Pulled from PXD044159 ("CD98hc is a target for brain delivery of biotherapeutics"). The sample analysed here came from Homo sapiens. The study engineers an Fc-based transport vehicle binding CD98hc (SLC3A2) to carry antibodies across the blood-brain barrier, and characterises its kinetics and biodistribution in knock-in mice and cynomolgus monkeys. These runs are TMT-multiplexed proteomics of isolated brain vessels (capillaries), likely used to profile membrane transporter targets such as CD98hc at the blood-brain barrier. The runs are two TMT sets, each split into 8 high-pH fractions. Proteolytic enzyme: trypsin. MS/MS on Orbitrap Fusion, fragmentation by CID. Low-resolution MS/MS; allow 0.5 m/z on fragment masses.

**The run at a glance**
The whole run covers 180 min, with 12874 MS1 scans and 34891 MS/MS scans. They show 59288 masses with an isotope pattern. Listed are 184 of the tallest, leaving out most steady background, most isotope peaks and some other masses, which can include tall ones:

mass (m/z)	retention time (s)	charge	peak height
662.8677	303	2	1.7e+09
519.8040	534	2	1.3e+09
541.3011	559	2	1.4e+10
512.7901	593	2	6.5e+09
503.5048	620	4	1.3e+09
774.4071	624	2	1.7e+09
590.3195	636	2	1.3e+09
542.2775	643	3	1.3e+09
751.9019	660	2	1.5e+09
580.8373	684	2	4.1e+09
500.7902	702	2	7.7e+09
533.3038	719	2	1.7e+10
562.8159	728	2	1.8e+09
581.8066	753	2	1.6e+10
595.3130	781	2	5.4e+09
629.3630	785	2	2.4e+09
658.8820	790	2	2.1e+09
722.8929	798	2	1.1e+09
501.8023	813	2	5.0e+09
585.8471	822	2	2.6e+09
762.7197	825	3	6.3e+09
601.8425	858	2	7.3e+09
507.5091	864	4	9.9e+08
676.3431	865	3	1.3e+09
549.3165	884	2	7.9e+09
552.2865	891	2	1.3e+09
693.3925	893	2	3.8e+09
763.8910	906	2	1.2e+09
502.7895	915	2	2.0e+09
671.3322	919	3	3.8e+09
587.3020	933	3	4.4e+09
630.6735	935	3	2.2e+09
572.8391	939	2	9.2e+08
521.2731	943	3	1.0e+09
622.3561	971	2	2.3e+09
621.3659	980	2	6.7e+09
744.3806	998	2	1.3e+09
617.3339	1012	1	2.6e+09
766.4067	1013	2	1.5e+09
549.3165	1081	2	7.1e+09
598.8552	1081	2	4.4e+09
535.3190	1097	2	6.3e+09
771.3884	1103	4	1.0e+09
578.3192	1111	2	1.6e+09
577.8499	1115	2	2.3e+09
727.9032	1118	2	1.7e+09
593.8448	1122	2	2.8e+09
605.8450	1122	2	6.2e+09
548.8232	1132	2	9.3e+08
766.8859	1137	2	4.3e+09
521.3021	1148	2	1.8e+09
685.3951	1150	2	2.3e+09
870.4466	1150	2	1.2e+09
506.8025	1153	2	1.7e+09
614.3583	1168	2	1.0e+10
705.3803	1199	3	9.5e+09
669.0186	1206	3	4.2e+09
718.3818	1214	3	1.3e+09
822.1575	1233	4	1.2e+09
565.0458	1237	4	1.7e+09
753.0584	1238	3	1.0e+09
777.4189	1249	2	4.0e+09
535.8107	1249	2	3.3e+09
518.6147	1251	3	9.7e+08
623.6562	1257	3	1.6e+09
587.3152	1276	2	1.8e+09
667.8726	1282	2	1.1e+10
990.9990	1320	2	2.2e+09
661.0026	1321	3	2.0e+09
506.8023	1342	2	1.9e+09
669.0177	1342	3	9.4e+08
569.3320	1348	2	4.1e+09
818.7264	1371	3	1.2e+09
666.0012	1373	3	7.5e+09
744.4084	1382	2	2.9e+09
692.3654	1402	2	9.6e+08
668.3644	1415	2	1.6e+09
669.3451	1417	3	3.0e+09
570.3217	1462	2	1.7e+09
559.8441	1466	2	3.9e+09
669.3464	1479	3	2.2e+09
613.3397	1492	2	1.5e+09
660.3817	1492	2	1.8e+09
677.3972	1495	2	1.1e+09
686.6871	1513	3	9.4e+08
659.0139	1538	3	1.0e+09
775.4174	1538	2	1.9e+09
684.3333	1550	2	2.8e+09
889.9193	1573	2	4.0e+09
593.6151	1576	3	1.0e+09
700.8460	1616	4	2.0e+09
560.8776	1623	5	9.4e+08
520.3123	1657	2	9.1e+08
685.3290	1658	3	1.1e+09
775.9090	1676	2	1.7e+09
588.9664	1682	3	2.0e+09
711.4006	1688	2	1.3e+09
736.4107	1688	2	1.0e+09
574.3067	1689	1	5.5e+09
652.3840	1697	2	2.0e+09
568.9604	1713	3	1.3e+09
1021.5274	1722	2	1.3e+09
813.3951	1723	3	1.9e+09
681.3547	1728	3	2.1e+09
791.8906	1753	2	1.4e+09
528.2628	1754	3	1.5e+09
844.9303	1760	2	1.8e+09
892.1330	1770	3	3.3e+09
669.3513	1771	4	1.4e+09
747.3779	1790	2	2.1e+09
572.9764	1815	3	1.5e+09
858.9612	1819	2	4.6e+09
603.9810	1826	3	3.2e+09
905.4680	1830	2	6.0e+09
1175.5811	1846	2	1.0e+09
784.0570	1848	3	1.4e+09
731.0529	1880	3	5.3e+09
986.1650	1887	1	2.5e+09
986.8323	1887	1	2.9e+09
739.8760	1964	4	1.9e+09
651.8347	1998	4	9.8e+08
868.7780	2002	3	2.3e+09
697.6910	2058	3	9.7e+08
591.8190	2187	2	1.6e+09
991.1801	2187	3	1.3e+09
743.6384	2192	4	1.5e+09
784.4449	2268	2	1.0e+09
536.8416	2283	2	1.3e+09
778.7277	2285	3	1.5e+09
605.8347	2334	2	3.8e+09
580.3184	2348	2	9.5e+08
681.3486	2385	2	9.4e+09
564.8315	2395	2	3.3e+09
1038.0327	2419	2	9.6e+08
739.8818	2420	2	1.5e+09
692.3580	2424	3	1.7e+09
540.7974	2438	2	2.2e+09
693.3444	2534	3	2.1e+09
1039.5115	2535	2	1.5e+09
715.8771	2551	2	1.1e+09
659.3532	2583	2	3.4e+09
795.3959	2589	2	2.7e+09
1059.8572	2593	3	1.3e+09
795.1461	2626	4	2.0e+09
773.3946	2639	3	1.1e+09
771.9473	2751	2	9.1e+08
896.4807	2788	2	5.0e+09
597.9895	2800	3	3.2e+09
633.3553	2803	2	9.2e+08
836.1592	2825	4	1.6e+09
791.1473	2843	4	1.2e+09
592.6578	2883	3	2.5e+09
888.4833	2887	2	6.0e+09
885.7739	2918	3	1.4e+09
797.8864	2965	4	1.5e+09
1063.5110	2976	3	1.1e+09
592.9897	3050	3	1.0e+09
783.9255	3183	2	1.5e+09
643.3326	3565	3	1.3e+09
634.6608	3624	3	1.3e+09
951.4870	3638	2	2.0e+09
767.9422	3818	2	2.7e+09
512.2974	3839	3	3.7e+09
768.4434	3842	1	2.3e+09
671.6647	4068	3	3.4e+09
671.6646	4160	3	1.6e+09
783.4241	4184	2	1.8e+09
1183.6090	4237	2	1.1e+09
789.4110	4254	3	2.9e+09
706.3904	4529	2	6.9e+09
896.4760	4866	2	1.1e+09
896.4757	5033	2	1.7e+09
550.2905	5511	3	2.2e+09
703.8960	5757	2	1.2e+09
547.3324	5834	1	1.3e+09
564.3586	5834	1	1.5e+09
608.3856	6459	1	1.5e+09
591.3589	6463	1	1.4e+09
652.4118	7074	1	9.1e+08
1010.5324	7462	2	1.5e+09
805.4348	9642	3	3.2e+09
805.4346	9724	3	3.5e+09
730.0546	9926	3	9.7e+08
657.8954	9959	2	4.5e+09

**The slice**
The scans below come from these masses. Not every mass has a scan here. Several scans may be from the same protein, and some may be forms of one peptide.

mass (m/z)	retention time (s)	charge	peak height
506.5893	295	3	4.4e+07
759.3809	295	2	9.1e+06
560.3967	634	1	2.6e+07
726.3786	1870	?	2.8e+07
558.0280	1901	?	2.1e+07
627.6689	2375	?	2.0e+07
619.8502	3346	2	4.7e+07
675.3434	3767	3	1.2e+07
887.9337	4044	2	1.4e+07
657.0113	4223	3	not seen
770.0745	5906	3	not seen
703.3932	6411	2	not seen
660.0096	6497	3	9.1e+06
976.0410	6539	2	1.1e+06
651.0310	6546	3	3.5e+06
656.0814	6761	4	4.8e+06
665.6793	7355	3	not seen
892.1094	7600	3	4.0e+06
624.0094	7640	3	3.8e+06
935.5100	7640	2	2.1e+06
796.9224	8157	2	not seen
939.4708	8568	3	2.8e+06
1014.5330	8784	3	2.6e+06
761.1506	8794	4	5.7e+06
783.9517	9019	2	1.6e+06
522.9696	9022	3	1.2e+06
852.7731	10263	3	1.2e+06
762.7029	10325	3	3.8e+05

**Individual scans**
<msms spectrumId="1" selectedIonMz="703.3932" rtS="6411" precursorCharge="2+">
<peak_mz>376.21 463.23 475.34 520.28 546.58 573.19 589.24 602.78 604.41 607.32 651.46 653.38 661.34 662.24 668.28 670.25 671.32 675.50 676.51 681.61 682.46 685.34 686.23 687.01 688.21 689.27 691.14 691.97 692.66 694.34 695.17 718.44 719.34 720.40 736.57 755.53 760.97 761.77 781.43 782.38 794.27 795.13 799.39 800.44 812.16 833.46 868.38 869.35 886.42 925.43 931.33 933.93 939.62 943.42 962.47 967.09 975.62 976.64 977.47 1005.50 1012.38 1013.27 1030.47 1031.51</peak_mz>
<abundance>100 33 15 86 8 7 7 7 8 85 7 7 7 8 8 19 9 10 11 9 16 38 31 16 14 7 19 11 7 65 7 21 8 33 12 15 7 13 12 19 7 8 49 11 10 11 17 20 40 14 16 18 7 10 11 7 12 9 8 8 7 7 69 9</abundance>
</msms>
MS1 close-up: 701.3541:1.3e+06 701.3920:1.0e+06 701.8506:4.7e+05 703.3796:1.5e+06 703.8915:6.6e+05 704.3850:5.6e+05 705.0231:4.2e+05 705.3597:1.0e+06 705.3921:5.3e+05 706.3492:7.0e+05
Interpretation: NSLEELISGSK(+229.16)
ID confidence: 99%
Runners-up: none
From: Nesprin-1 (SYNE1, Q8NF91)
Matched peaks:
mz,ion
376.21,y1
463.23,y2
520.28,y3
607.32,y4
720.40,y5
833.46,y6
962.47,y7
602.78,y9++
573.19,b5
799.39,b7
886.42,b8
943.42,b9
1030.47,b10
589.24,y4-H2O
668.28,b6-H2O
781.43,b7-H2O
782.38,b7-NH3
868.38,b8-H2O
869.35,b8-NH3
925.43,b9-H2O
1012.38,b10-H2O
694.34,precursor-H2O++
800.44,b7 M+1
1031.51,b10 M+1

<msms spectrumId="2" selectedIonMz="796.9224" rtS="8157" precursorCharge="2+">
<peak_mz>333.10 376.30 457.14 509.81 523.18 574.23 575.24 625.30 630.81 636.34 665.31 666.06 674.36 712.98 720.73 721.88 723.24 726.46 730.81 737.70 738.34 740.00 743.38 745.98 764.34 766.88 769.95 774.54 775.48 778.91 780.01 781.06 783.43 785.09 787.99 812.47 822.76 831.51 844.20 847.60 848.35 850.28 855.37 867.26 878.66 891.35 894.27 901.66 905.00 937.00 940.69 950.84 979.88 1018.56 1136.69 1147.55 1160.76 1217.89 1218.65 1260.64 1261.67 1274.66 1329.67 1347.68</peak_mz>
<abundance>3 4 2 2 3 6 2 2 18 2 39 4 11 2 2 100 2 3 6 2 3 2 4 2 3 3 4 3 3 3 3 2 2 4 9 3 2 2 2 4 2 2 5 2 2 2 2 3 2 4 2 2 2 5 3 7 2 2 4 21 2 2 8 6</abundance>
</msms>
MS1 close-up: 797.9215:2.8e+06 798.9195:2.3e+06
Interpretation: (+229.16)-LNPATEYEISLN
ID confidence: 99%
Runners-up: none
From: Tenascin-R (TNR, Q92752)
Matched peaks:
mz,ion
333.10,y3
575.24,y5
738.34,y6
457.14,b2
726.46,b5
855.37,b6
1018.56,b7
1147.55,b8
1260.64,b9
1347.68,b10
1329.67,b10-H2O
787.99,precursor-H2O++
1261.67,b9 M+1

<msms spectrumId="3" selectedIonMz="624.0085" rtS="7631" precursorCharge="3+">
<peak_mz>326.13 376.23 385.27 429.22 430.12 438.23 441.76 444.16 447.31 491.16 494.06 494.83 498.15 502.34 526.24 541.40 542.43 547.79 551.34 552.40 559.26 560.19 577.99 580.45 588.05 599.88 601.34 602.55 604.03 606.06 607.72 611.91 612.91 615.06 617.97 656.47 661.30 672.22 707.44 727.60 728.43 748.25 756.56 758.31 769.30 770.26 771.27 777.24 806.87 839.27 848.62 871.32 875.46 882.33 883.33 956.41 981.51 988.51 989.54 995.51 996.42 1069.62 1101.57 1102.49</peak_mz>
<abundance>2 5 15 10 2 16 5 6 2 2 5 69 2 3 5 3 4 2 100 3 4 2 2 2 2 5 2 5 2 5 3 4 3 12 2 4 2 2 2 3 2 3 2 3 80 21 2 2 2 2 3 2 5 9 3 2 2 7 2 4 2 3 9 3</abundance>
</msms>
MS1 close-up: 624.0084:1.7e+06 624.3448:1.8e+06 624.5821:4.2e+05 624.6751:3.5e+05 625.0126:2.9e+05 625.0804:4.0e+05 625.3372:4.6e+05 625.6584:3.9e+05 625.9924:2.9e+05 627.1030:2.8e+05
Interpretation: (+229.16)-EAATSSVLLPLDPGDR
ID confidence: 99%
Runners-up: none
From: Cerebellin-3 (CBLN3, Q6UW01)
Matched peaks:
mz,ion
444.16,y4
559.26,y5
769.30,y7
385.27,y7++
882.33,y8
441.76,y8++
995.51,y9
547.79,y10++
756.56,y15++
875.46,b7
438.23,b7++
988.51,b8
494.83,b8++
1101.57,b9
551.34,b9++
599.88,b10++
656.47,b11++
848.62,b15++
758.31,b6-H2O
560.19,y5 M+1
770.26,y7 M+1
883.33,y8 M+1
989.54,b8 M+1
996.42,y9 M+1
1102.49,b9 M+1

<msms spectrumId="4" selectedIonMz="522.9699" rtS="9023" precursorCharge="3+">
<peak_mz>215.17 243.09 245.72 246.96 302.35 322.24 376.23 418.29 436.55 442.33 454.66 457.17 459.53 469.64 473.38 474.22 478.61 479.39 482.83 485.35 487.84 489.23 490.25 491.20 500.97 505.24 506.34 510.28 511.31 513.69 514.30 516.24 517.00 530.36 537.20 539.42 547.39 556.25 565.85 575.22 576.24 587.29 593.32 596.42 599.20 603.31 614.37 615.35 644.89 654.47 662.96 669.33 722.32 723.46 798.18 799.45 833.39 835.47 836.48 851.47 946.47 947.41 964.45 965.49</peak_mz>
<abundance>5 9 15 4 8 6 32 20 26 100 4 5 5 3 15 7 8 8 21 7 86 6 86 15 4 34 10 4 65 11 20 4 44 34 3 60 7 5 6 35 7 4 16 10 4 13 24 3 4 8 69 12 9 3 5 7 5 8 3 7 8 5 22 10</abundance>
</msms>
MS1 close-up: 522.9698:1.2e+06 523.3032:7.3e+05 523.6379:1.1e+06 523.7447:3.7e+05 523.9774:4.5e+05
Interpretation: ELPPGVEELLNK(+229.16)
ID confidence: 99%
Runners-up: none
From: Major vault protein (MVP, Q14764)
Matched peaks:
mz,ion
376.23,y1
490.25,y2
245.72,y2++
603.31,y3
302.35,y3++
487.84,y6++
537.20,y7++
565.85,y8++
614.37,y9++
662.96,y10++
243.09,b2
593.32,b6
722.32,b7
851.47,b8
964.45,b9
482.83,b9++
539.42,b10++
596.42,b11++
833.39,b8-H2O
946.47,b9-H2O
530.36,b10-H2O++
587.29,b11-H2O++
215.17,a2
517.00,precursor-H2O+++
491.20,y2 M+1
723.46,b7 M+1
947.41,b9-H2O M+1
965.49,b9 M+1

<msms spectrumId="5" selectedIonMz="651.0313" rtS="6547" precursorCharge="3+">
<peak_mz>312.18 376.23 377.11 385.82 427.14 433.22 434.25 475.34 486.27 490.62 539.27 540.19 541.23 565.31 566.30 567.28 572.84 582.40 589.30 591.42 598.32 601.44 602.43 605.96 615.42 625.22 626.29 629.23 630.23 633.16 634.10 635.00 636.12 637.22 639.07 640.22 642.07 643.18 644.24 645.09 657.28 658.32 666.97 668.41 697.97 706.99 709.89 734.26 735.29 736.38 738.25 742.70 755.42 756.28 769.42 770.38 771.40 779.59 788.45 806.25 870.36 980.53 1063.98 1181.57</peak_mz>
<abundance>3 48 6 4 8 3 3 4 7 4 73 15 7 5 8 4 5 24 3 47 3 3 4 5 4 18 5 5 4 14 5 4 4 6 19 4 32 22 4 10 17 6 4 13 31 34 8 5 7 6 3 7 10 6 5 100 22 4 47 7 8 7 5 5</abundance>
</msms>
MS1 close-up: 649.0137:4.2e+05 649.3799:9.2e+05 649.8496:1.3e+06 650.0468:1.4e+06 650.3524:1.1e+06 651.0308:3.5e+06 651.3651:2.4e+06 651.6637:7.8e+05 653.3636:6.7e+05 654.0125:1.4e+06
Interpretation: (+229.16)-EQAVIPLTDSEYK(+229.16)
ID confidence: 99%
Runners-up: none
From: OTU domain-containing protein 7B (OTUD7B, Q6GQQ9)
Matched peaks:
mz,ion
376.23,y1
539.27,y2
668.41,y3
755.42,y4
870.36,y5
486.27,y6++
1181.57,y8
591.42,y8++
657.28,b4
770.38,b5
434.25,b6++
980.53,b7
642.07,b10++
706.99,b11++
788.45,b12++
582.40,y8-H2O++
633.16,b10-H2O++
645.09,precursor-H2O+++
377.11,y1 M+1
658.32,b4 M+1
771.40,b5 M+1

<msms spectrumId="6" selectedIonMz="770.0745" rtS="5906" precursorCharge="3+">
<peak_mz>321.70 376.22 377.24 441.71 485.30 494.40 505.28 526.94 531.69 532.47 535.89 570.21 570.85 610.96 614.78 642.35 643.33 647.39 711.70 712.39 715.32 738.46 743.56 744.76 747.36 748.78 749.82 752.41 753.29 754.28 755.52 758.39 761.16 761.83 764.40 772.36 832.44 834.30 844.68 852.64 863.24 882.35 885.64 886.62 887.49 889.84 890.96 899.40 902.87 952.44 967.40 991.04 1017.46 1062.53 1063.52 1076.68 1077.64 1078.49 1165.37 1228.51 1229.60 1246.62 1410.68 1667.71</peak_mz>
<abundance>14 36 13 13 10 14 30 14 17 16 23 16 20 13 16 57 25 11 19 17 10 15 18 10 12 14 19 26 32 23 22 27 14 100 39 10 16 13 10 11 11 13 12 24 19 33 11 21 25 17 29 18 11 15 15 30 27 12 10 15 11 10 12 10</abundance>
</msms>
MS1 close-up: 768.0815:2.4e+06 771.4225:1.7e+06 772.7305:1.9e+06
Interpretation: (+229.16)-VSLLEDTTSAYQEHEK(+229.16)
ID confidence: 99%
Runners-up: none
From: Nesprin-1 (SYNE1, Q8NF91)
Matched peaks:
mz,ion
376.22,y1
505.28,y2
642.35,y3
899.40,y5
1062.53,y6
531.69,y6++
610.96,y8++
711.70,y10++
886.62,b6
494.40,b7++
1246.62,b10
902.87,b14++
967.40,b15++
535.89,b8-H2O++
614.78,b10-H2O++
321.70,y3++ or b4++
753.29,y4-H2O or b5-H2O
834.30,y12++ or b13++
764.40,precursor-H2O+++
377.24,y1 M+1
643.33,y3 M+1

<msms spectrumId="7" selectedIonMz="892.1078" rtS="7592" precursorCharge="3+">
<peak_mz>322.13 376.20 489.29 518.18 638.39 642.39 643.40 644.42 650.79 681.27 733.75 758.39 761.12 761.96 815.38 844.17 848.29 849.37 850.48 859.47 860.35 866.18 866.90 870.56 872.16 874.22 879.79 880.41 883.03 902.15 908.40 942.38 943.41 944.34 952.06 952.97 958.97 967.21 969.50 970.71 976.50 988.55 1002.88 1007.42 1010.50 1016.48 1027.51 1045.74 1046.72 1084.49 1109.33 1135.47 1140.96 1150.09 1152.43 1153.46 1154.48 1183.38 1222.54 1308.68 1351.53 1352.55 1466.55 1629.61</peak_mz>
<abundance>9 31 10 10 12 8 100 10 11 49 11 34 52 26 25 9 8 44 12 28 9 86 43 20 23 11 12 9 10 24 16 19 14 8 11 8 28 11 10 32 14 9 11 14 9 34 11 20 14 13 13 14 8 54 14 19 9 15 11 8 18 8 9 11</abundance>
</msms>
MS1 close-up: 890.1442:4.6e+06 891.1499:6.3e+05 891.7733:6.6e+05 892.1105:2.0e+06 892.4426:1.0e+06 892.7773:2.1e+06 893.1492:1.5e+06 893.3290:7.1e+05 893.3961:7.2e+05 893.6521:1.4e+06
Interpretation: (+229.16)-GC(+57.02)AYPAPYLDEYGETDPGLK(+229.16)
ID confidence: 99%
Runners-up: none
From: E3 ubiquitin-protein ligase UBR1 (UBR1, Q8IWV7)
Matched peaks:
mz,ion
376.20,y1
489.29,y2
643.40,y4
322.13,y4++
758.39,y5
859.47,y6
988.55,y7
518.18,b3
681.27,b4
849.37,b6
1222.54,b9
1466.55,b11
733.75,b11++
1629.61,b12
815.38,b12++
844.17,b13++
908.40,b14++
958.97,b15++
1016.48,b16++
1150.09,b19++
1027.51,y8-H2O
1007.42,b16-H2O++
1084.49,b18-H2O++
1140.96,b19-H2O++
644.42,y4 M+1
850.48,b6 M+1
860.35,y6 M+1

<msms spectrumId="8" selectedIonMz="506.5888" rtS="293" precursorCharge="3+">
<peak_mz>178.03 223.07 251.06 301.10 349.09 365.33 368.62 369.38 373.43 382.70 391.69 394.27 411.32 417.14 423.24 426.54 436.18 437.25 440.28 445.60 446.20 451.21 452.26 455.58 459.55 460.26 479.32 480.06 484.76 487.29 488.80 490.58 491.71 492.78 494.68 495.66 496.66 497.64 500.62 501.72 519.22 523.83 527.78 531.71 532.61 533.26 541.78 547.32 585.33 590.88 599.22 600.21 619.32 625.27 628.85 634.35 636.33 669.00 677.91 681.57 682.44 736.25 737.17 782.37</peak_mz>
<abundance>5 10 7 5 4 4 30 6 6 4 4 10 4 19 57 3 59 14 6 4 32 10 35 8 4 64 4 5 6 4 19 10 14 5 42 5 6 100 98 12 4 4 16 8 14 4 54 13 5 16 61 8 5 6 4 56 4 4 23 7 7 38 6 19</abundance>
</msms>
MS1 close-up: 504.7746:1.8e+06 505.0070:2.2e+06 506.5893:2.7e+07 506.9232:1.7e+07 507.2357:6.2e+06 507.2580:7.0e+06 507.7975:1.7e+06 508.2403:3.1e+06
Interpretation: YSSSK(+229.16)HYSSSR
ID confidence: 99%
Runners-up: none
From: Keratin, type I cytoskeletal 10 (KRT10, P13645) (or a close relative), a common contaminant
Matched peaks:
mz,ion
349.09,y3
436.18,y4
599.22,y5
736.25,y6
368.62,y6++
547.32,y7++
590.88,y8++
394.27,y8+++
634.35,y9++
423.24,y9+++
677.91,y10++
452.26,y10+++
251.06,b2
782.37,b5
391.69,b5++
460.26,b6++
541.78,b7++
585.33,b8++
628.85,b9++
451.21,b6-H2O++
223.07,a2
500.62,precursor-H2O+++
437.25,y4 M+1
600.21,y5 M+1
737.17,y6 M+1

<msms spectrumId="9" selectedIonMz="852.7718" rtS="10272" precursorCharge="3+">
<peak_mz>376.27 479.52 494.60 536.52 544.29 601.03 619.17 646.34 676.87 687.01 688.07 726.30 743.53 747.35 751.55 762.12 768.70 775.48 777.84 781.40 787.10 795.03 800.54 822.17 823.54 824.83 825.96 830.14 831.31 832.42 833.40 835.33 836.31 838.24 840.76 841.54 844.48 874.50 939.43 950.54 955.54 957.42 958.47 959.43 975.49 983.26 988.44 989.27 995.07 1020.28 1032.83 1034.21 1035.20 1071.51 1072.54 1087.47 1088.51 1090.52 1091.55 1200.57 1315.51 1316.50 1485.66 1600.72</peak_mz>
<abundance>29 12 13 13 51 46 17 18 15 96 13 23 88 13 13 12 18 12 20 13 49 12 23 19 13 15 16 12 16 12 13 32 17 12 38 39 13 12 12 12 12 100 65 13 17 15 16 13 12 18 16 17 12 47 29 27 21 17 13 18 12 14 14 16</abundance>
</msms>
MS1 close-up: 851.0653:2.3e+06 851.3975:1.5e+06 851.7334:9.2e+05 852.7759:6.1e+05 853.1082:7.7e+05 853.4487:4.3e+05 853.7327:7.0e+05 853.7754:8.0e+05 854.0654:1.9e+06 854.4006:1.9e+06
Interpretation: (+229.16)-ANDITDEVLDGLNPIQTDVER
ID confidence: 90%
Runners-up: none
From: Laminin subunit alpha-3 (LAMA3, Q16787)
Matched peaks:
mz,ion
619.17,y5
747.35,y6
957.42,y8
1071.51,y9
988.44,b7
1087.47,b8
544.29,b8++
1200.57,b9
601.03,b9++
1315.51,b10
687.01,b11++
1485.66,b12
743.53,b12++
800.54,b13++
1020.28,b17++
939.43,y8-H2O
726.30,b5-H2O or y13-H2O++
958.47,y8 M+1
1072.54,y9 M+1
1088.51,b8 M+1

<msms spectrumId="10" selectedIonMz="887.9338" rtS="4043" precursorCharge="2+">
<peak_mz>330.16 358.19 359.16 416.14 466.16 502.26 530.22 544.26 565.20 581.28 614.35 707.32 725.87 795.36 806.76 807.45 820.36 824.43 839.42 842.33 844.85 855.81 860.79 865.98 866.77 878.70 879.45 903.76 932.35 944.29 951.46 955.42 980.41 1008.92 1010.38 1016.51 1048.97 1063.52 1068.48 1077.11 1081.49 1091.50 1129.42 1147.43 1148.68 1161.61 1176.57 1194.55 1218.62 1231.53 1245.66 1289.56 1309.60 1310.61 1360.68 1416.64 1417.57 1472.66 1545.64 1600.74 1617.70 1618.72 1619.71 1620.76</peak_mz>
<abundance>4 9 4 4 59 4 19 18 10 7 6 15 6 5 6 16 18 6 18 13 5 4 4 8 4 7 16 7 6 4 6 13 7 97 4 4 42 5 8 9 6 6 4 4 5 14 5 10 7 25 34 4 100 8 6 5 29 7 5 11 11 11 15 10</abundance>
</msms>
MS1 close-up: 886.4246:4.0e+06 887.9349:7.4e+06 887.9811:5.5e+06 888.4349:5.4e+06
Interpretation: (+229.16)-QGEYIC(+57.02)TLDYQR
ID confidence: 99%
Runners-up: none
From: Actin-binding LIM protein 2 (ABLIM2, Q6H8Q1)
Matched peaks:
mz,ion
466.16,y3
581.28,y4
795.36,y6
955.42,y7
1068.48,y8
1231.53,y9
1360.68,y10
1417.57,y11
358.19,b1
544.26,b3
707.32,b4
820.36,b5
980.41,b6
1081.49,b7
1194.55,b8
1309.60,b9
1472.66,b10
1600.74,b11
1063.52,b7-H2O
1176.57,b8-H2O
330.16,a1
1310.61,b9 M+1

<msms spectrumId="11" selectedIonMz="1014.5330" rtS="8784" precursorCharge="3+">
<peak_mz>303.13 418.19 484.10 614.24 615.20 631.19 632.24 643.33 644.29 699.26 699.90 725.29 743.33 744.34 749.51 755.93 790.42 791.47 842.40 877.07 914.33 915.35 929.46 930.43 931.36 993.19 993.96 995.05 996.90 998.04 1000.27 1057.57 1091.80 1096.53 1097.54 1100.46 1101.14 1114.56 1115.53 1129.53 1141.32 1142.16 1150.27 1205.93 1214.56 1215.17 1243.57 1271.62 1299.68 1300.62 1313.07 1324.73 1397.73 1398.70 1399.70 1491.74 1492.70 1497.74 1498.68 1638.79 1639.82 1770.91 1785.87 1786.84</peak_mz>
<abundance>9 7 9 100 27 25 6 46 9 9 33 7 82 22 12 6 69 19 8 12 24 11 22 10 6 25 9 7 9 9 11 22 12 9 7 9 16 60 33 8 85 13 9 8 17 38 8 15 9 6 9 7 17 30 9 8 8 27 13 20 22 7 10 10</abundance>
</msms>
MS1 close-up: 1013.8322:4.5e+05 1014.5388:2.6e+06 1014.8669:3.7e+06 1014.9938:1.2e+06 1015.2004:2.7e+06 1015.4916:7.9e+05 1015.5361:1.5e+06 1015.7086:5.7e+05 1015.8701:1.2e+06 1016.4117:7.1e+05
Interpretation: (+229.16)-DQAVFPQNGLVVSSVDVQSVEPVDQR
ID confidence: 99%
Runners-up: none
From: Major vault protein (MVP, Q14764)
Matched peaks:
mz,ion
303.13,y2
418.19,y3
614.24,y5
743.33,y6
842.40,y7
929.46,y8
1057.57,y9
1271.62,y11
643.33,b4
790.42,b5
1129.53,b8
1299.68,b10
1398.70,b11
699.90,b11++
1497.74,b12
749.51,b12++
1770.91,b15
993.19,b17++
1100.46,b19++
1150.27,b20++
1214.56,b21++
1313.07,b23++
725.29,y6-H2O
877.07,b15-H2O++
1091.80,b19-H2O++
1141.32,b20-H2O++
615.20,y5 M+1
644.29,b4 M+1
744.34,y6 M+1
791.47,b5 M+1
930.43,y8 M+1
1300.62,b10 M+1
1399.70,b11 M+1
1498.68,b12 M+1

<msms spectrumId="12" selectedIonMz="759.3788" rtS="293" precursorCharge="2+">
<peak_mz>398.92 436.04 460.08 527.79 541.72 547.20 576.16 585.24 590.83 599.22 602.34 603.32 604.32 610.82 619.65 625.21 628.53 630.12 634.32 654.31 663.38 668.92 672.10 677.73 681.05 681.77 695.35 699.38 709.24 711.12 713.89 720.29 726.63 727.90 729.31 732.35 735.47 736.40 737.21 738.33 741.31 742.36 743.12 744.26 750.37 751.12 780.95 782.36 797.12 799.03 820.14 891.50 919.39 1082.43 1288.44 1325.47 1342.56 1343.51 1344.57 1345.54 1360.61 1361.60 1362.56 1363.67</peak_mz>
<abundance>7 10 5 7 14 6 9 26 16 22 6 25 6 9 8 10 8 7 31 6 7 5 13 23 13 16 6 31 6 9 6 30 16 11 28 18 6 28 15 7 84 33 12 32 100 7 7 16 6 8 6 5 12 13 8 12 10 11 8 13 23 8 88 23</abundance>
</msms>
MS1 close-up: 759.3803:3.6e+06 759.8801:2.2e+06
The same neutral mass as scan 8, in a different charge state and at about the same time. Shared peaks include that scan's b8++, y4, y5, y6, y7++, y8++, y9++ and y10++.
Interpretation: YSSSK(+229.16)HYSSSR
ID confidence: 99%
Runners-up: none
From: Keratin, type I cytoskeletal 10 (KRT10, P13645) (or a close relative), a common contaminant
Matched peaks:
mz,ion
436.04,y4
599.22,y5
736.40,y6
547.20,y7++
590.83,y8++
634.32,y9++
677.73,y10++
782.36,b5
919.39,b6
1082.43,b7
541.72,b7++
585.24,b8++
1343.51,b10
668.92,y10-H2O++
1325.47,b10-H2O
891.50,a6
750.37,precursor-H2O++
737.21,y6 M+1
1344.57,b10 M+1

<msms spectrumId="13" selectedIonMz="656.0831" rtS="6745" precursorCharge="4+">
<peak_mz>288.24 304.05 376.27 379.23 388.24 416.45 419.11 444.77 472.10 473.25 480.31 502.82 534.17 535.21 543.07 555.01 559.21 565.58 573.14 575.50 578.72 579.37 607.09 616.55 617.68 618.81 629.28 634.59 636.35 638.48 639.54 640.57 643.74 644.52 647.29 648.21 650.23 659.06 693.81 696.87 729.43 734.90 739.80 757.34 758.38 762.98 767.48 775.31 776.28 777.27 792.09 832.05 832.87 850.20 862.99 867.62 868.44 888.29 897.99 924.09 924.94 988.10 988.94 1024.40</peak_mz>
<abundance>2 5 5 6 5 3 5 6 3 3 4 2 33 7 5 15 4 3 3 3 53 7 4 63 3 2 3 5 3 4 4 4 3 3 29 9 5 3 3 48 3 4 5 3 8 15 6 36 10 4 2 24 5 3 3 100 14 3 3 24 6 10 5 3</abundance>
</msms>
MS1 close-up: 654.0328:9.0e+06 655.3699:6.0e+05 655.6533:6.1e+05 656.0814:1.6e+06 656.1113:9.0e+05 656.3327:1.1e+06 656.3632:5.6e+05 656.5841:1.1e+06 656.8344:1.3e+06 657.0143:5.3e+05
Interpretation: (+229.16)-VGVVQYSHEGTFEAIQLDDER
ID confidence: 99%
Runners-up: none
From: Collagen alpha-2(VI) chain (COL6A2, P12110)
Matched peaks:
mz,ion
304.05,y2
419.11,y3
534.17,y4
647.29,y5
775.31,y6
888.29,y7
832.05,b13++
867.62,b14++
924.09,b15++
988.10,b16++
629.28,y5-H2O
757.34,y6-H2O
535.21,y4 M+1
648.21,y5 M+1
776.28,y6 M+1

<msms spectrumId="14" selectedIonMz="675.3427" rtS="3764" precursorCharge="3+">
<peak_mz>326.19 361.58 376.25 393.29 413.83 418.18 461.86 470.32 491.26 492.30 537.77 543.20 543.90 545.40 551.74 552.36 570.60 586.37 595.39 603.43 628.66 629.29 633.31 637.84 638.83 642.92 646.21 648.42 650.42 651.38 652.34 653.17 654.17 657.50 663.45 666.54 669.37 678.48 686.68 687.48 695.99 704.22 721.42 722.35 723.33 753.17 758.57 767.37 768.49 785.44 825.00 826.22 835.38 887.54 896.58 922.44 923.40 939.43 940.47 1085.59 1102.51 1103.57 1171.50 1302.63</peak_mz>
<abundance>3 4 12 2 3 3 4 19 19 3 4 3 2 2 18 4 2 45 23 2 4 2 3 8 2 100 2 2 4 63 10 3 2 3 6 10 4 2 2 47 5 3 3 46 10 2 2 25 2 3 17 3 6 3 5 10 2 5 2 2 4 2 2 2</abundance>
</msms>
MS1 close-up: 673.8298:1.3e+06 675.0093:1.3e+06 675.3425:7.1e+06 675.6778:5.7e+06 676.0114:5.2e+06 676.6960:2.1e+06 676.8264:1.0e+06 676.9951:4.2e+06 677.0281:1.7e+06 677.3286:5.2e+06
Interpretation: (+229.16)-HESENLYSIAC(+57.02)DK(+229.16)
ID confidence: 99%
Runners-up: none
From: Collagen alpha-2(VI) chain (COL6A2, P12110)
Matched peaks:
mz,ion
376.25,y1
491.26,y2
651.38,y3
326.19,y3++
722.35,y4
835.38,y5
418.18,y5++
922.44,y6
1085.59,y7
721.42,y10++
413.83,b5++
939.43,b6
470.32,b6++
1102.51,b7
551.74,b7++
595.39,b8++
1302.63,b9
687.48,b10++
767.37,b11++
825.00,b12++
633.31,y3-H2O
586.37,b8-H2O++
642.92,b9-H2O++
492.30,y2 M+1
652.34,y3 M+1
723.33,y4 M+1
923.40,y6 M+1
940.47,b6 M+1
1103.57,b7 M+1

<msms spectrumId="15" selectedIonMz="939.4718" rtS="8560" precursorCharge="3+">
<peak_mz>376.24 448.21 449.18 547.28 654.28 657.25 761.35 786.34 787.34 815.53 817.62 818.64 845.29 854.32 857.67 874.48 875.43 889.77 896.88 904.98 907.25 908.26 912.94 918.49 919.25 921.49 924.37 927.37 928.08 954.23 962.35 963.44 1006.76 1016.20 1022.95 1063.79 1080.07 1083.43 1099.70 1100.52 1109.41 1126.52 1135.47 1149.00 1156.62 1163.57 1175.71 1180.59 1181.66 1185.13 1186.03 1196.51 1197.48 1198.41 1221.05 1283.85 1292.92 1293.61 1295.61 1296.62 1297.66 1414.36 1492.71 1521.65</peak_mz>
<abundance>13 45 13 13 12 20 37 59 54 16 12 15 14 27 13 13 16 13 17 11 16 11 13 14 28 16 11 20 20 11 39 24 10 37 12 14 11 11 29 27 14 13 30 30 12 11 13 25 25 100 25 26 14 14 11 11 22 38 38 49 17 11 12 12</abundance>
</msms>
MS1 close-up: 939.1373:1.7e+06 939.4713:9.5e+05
Interpretation: (+229.16)-GALADEPPSLDPVQ(+0.98)SFSQEAVDTGR
ID confidence: 50%
Runners-up: (+229.16)-GALADEPPSLDPVQSFSQEAVDTGR via the M+1 peak, probability 30%
From: Chondroitin sulfate proteoglycan 4 (CSPG4, Q6UVK1)
Matched peaks (first sequence):
mz,ion
448.21,y4
547.28,y5
962.35,y9
1109.41,y10
1196.51,y11
1521.65,y14
761.35,y14++
1016.20,y19++
657.25,b5
786.34,b6
1180.59,b10
1295.61,b11
854.32,b15++
928.08,b16++
1135.47,b20++
1185.13,b21++
1293.61,b23++
654.28,y12-H2O++
1221.05,y23-H2O++
1126.52,b20-H2O++
875.43,y8 or y16++
449.18,y4 M+1
963.44,y9 M+1
1197.48,y11 M+1

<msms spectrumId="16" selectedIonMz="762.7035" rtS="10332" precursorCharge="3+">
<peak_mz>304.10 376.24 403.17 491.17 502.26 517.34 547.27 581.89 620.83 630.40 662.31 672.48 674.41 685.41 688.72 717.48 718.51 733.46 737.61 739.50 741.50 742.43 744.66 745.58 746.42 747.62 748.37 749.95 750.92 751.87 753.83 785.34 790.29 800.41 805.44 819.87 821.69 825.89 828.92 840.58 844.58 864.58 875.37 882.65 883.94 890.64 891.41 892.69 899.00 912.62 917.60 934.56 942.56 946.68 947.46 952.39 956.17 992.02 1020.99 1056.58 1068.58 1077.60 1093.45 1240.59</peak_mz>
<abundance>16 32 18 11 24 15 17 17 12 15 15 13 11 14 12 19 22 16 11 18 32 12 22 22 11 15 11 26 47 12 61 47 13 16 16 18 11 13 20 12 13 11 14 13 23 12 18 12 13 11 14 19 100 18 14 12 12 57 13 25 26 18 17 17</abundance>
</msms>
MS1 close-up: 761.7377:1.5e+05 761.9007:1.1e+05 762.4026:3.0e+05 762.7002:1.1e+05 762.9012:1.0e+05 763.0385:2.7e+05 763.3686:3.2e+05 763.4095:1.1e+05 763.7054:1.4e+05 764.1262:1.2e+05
Interpretation: (+229.16)-AEDC(+57.02)FQLFEEASQVVER
ID confidence: 90%
Runners-up: none
From: Nesprin-1 (SYNE1, Q8NF91)
Matched peaks:
mz,ion
304.10,y2
403.17,y3
502.26,y4
630.40,y5
717.48,y6
917.60,y8
1093.45,b7
1240.59,b8
620.83,b8++
685.41,b9++
749.95,b10++
785.34,b11++
828.92,b12++
942.56,b14++
992.02,b15++
1056.58,b16++
517.34,a3

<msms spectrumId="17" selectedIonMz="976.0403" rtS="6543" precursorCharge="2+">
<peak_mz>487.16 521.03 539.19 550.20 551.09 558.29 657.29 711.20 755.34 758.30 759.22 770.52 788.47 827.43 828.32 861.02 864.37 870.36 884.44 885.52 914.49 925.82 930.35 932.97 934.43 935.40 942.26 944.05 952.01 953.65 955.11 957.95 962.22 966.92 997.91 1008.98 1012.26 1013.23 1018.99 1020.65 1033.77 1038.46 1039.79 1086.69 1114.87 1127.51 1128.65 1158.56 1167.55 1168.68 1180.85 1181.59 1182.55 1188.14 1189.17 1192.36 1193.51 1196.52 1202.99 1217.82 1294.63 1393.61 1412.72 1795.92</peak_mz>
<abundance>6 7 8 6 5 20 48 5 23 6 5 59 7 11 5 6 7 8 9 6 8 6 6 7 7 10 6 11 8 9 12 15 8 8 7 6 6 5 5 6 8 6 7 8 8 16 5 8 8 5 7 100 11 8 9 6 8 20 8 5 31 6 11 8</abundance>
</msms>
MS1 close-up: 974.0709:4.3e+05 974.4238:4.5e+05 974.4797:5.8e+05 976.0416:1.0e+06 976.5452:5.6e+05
Same neutral mass as scan 5, in a different charge state and at about the same time. Recurring here: that scan's b4, b5, y2, y4, y5 and y8.
Interpretation: (+229.16)-EQAVIPLTDSEYK(+229.16)
ID confidence: 99%
Runners-up: none
From: OTU domain-containing protein 7B (OTUD7B, Q6GQQ9)
Matched peaks:
mz,ion
539.19,y2
755.34,y4
870.36,y5
1181.59,y8
1294.63,y9
1393.61,y10
487.16,b2
558.29,b3
657.29,b4
770.52,b5
1196.52,b9
1412.72,b11
966.92,precursor-H2O++
1182.55,y8 M+1

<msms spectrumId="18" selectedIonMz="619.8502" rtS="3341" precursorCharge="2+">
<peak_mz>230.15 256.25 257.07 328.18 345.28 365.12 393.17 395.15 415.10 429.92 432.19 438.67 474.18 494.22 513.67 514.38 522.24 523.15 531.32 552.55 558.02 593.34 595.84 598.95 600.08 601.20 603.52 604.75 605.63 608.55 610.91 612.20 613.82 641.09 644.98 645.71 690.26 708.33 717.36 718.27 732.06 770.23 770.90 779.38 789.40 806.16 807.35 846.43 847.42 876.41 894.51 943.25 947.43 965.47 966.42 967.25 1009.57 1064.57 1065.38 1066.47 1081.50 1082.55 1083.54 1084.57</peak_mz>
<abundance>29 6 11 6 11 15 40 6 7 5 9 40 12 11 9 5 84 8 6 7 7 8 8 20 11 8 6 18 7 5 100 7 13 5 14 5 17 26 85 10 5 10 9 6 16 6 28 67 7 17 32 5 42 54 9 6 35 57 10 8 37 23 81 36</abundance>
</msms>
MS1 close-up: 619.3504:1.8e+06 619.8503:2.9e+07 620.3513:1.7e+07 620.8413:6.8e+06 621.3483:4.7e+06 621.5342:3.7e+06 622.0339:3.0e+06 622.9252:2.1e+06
Interpretation: (+229.16)-YEVSVSAVR
ID confidence: 99%
Runners-up: none
From: Tenascin-R (TNR, Q92752)
Matched peaks:
mz,ion
345.28,y3
432.19,y4
531.32,y5
717.36,y7
846.43,y8
393.17,b1
522.24,b2
708.33,b4
807.35,b5
894.51,b6
965.47,b7
1064.57,b8
328.18,y3-NH3
690.26,b4-H2O
789.40,b5-H2O
876.41,b6-H2O
947.43,b7-H2O
365.12,a1
494.22,a2
593.34,a3
779.38,a5
257.07,y2-NH3 or y5-H2O++
610.91,precursor-H2O++
523.15,b2 M+1
718.27,y7 M+1
847.42,y8 M+1
966.42,b7 M+1
1065.38,b8 M+1

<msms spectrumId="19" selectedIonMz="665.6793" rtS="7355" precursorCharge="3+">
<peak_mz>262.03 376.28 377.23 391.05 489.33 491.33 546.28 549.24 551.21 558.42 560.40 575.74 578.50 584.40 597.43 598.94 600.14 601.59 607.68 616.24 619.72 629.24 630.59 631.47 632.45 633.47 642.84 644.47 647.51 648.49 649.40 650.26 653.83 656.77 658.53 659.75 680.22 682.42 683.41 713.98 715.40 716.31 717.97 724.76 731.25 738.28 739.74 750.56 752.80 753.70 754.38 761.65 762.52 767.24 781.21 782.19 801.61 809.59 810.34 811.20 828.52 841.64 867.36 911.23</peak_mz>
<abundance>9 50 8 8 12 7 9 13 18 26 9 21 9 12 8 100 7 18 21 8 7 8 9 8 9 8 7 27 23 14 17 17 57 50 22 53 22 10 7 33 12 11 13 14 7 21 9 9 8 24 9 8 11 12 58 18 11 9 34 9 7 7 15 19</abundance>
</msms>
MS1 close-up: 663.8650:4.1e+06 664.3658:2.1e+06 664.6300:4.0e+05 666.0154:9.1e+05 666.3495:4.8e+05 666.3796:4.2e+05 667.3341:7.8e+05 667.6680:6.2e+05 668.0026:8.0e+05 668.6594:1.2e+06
Interpretation: (+229.16)-LLTSAIGETVTEC(+57.02)ESR
ID confidence: 99%
Runners-up: none
From: Nesprin-1 (SYNE1, Q8NF91)
Matched peaks:
mz,ion
262.03,y2
391.05,y3
551.21,y4
680.22,y5
781.21,y6
491.33,y8++
584.40,y10++
644.47,b4
715.40,b5
828.52,b6
558.42,b9++
658.53,b11++
911.23,b15++
598.94,b10-H2O++
713.98,b12-H2O++
659.75,precursor-H2O+++
782.19,y6 M+1

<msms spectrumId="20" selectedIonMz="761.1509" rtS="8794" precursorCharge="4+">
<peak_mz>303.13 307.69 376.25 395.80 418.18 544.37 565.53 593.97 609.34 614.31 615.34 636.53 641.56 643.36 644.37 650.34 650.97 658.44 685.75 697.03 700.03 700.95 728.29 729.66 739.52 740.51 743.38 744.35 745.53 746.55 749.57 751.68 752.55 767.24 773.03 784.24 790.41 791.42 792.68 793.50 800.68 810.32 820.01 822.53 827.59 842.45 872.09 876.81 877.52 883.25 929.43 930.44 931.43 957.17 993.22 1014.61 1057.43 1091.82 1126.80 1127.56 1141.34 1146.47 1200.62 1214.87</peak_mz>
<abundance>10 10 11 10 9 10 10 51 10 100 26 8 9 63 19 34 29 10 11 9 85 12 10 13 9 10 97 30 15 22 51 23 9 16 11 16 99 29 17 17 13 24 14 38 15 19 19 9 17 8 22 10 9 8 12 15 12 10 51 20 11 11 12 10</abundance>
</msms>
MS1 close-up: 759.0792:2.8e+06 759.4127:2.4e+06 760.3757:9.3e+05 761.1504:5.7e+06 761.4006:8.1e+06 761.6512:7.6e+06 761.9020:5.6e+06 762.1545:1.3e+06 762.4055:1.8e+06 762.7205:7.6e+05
Same neutral mass as scan 11, at another charge and at about the same time. Shared peaks include that scan's b21++, y2, y3, y5, y6, y7, y8 and y9.
Interpretation: (+229.16)-DQAVFPQNGLVVSSVDVQSVEPVDQR
ID confidence: 99%
Runners-up: none
From: Major vault protein (MVP, Q14764)
Matched peaks:
mz,ion
303.13,y2
418.18,y3
614.31,y5
307.69,y5++
743.38,y6
842.45,y7
929.43,y8
1057.43,y9
636.53,y11++
729.66,y13++
773.03,y14++
822.53,y15++
872.09,y16++
957.17,y18++
1126.80,y21++
544.37,b3
643.36,b4
790.41,b5
593.97,b9++
650.34,b10++
700.03,b11++
749.57,b12++
993.22,b17++
1214.87,b21++
827.59,b14-H2O++
615.34,y5 M+1
644.37,b4 M+1
744.35,y6 M+1
791.42,b5 M+1
930.44,y8 M+1

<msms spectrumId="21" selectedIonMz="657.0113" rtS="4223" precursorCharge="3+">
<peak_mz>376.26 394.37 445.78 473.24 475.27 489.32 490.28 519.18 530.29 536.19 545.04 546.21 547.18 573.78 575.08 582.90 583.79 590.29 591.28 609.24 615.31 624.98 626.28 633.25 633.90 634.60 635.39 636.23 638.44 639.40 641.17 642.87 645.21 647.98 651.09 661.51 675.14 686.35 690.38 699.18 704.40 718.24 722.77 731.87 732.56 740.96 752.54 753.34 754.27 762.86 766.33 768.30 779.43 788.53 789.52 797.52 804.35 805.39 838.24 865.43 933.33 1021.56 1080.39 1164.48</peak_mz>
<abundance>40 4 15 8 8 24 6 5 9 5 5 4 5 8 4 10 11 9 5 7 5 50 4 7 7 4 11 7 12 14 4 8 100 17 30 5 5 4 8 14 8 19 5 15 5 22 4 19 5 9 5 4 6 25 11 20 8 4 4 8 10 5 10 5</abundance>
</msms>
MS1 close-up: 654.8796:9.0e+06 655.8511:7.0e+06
Interpretation: EC(+57.02)HPPVTETLTNTLK(+229.16)
ID confidence: 99%
Runners-up: none
From: Nesprin-1 (SYNE1, Q8NF91)
Matched peaks:
mz,ion
376.26,y1
489.32,y2
590.29,y3
704.40,y4
575.08,y8++
675.14,y10++
1164.48,b10
582.90,b10++
633.25,b11++
690.38,b12++
740.96,b13++
797.52,b14++
686.35,y4-H2O
731.87,b13-H2O++
788.53,b14-H2O++ or y5-NH3
651.09,precursor-H2O+++
490.28,y2 M+1

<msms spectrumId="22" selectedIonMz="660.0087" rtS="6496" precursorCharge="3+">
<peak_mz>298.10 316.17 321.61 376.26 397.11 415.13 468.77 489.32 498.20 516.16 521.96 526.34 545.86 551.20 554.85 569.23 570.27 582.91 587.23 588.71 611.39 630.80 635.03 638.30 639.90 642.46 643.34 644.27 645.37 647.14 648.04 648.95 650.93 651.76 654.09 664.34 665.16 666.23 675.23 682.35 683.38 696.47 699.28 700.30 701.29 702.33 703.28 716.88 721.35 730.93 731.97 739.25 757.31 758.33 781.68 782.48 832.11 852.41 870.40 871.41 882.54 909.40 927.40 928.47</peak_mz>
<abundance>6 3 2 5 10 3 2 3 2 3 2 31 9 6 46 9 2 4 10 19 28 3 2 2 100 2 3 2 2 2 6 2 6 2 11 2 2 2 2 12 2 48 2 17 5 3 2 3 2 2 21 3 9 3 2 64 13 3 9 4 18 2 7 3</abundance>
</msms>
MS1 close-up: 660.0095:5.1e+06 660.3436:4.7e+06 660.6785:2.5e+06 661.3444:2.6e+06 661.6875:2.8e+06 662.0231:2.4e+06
Interpretation: DVTVTAIGIGDM(+15.99)FHEK(+229.16)
ID confidence: 99%
Runners-up: none
From: Collagen alpha-2(VI) chain (COL6A2, P12110)
Matched peaks:
mz,ion
376.26,y1
526.34,y6++
611.39,y8++
639.90,y9++
696.47,y10++
731.97,y11++
782.48,y12++
832.11,y13++
882.54,y14++
588.71,y14+++
316.17,b3
415.13,b4
516.16,b5
587.23,b6
700.30,b7
757.31,b8
870.40,b9
927.40,b10
298.10,b3-H2O
397.11,b4-H2O
498.20,b5-H2O
569.23,b6-H2O
682.35,b7-H2O
852.41,b9-H2O
909.40,b10-H2O
554.85,y7++ or y13+++
654.09,precursor-H2O+++
570.27,b6-H2O M+1
683.38,b7-H2O M+1
701.29,b7 M+1
758.33,b8 M+1
871.41,b9 M+1
928.47,b10 M+1

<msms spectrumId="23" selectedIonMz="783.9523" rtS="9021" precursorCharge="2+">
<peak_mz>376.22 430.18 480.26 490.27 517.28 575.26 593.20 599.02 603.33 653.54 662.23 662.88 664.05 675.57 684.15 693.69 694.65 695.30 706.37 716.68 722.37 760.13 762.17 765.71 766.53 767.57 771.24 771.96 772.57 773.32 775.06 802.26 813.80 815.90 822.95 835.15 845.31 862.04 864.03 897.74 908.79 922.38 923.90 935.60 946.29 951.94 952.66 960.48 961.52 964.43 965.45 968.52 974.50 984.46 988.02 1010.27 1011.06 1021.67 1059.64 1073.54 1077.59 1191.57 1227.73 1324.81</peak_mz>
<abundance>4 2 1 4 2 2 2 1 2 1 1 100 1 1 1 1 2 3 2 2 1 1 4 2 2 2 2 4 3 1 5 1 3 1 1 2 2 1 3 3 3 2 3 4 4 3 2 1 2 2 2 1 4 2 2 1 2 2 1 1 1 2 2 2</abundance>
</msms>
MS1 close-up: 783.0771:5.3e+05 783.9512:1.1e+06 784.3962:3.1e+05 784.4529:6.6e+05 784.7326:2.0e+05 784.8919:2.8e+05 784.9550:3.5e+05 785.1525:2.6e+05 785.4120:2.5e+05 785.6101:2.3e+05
Same neutral mass as scan 4, at another charge and at about the same time. The peaks in common include that scan's b9, y1, y2, y3 and y10++.
Interpretation: ELPPGVEELLNK(+229.16)
ID confidence: 99%
Runners-up: none
From: Major vault protein (MVP, Q14764)
Matched peaks:
mz,ion
376.22,y1
490.27,y2
603.33,y3
974.50,y6
1227.73,y9
662.88,y10++
964.43,b9
775.06,precursor-H2O++
965.45,b9 M+1

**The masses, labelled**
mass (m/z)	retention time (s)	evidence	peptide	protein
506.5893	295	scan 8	YSSSK(+229.16)HYSSSR	KRT10 (or a close relative), a contaminant
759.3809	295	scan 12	YSSSK(+229.16)HYSSSR	KRT10 (or a close relative), a contaminant
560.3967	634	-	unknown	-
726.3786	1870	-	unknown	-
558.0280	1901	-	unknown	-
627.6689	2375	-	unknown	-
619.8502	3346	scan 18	(+229.16)-YEVSVSAVR	TNR
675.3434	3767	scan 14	(+229.16)-HESENLYSIAC(+57.02)DK(+229.16)	COL6A2
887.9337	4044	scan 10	(+229.16)-QGEYIC(+57.02)TLDYQR	ABLIM2
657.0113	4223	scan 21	EC(+57.02)HPPVTETLTNTLK(+229.16)	SYNE1
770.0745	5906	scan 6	(+229.16)-VSLLEDTTSAYQEHEK(+229.16)	SYNE1
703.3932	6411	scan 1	NSLEELISGSK(+229.16)	SYNE1
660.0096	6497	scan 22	DVTVTAIGIGDM(+15.99)FHEK(+229.16)	COL6A2
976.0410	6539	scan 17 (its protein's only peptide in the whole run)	(+229.16)-EQAVIPLTDSEYK(+229.16)	OTUD7B (rests on one peptide)
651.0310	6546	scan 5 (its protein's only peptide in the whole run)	(+229.16)-EQAVIPLTDSEYK(+229.16)	OTUD7B (rests on one peptide)
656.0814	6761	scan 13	(+229.16)-VGVVQYSHEGTFEAIQLDDER	COL6A2
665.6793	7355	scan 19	(+229.16)-LLTSAIGETVTEC(+57.02)ESR	SYNE1
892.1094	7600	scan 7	(+229.16)-GC(+57.02)AYPAPYLDEYGETDPGLK(+229.16)	UBR1
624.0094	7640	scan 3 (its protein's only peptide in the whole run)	(+229.16)-EAATSSVLLPLDPGDR	CBLN3 (rests on one peptide)
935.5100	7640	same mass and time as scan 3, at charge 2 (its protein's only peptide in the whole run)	(+229.16)-EAATSSVLLPLDPGDR	CBLN3 (rests on one peptide)
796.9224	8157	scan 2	(+229.16)-LNPATEYEISLN	TNR
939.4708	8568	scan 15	(+229.16)-GALADEPPSLDPVQ(+0.98)SFSQEAVDTGR (uncertain)	CSPG4
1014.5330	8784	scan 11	(+229.16)-DQAVFPQNGLVVSSVDVQSVEPVDQR	MVP
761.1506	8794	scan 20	(+229.16)-DQAVFPQNGLVVSSVDVQSVEPVDQR	MVP
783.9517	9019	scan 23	ELPPGVEELLNK(+229.16)	MVP
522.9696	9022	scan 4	ELPPGVEELLNK(+229.16)	MVP
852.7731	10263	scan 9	(+229.16)-ANDITDEVLDGLNPIQTDVER	LAMA3
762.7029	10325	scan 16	(+229.16)-AEDC(+57.02)FQLFEEASQVVER	SYNE1

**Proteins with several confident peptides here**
- Scans 1, 6, 16, 19 and 21: 5 peptides of Nesprin-1 (SYNE1, Q8NF91). These scans cover residues 1243-1253, 1846-1862, 4770-4785, 4867-4882 and 7200-7214 of its 8797 residues.
- Scans 2 and 18: 2 peptides of Tenascin-R (TNR, Q92752). These scans cover residues 570-578 and 923-934 of its 1358 residues.
- Scans 4, 11, 20 and 23: 2 peptides of Major vault protein (MVP, Q14764). These scans cover residues 418-429 and 624-649 of its 893 residues.
- Scans 13, 14 and 22: 3 peptides of Collagen alpha-2(VI) chain (COL6A2, P12110). These scans cover residues 660-680 and 751-779 of its 1019 residues.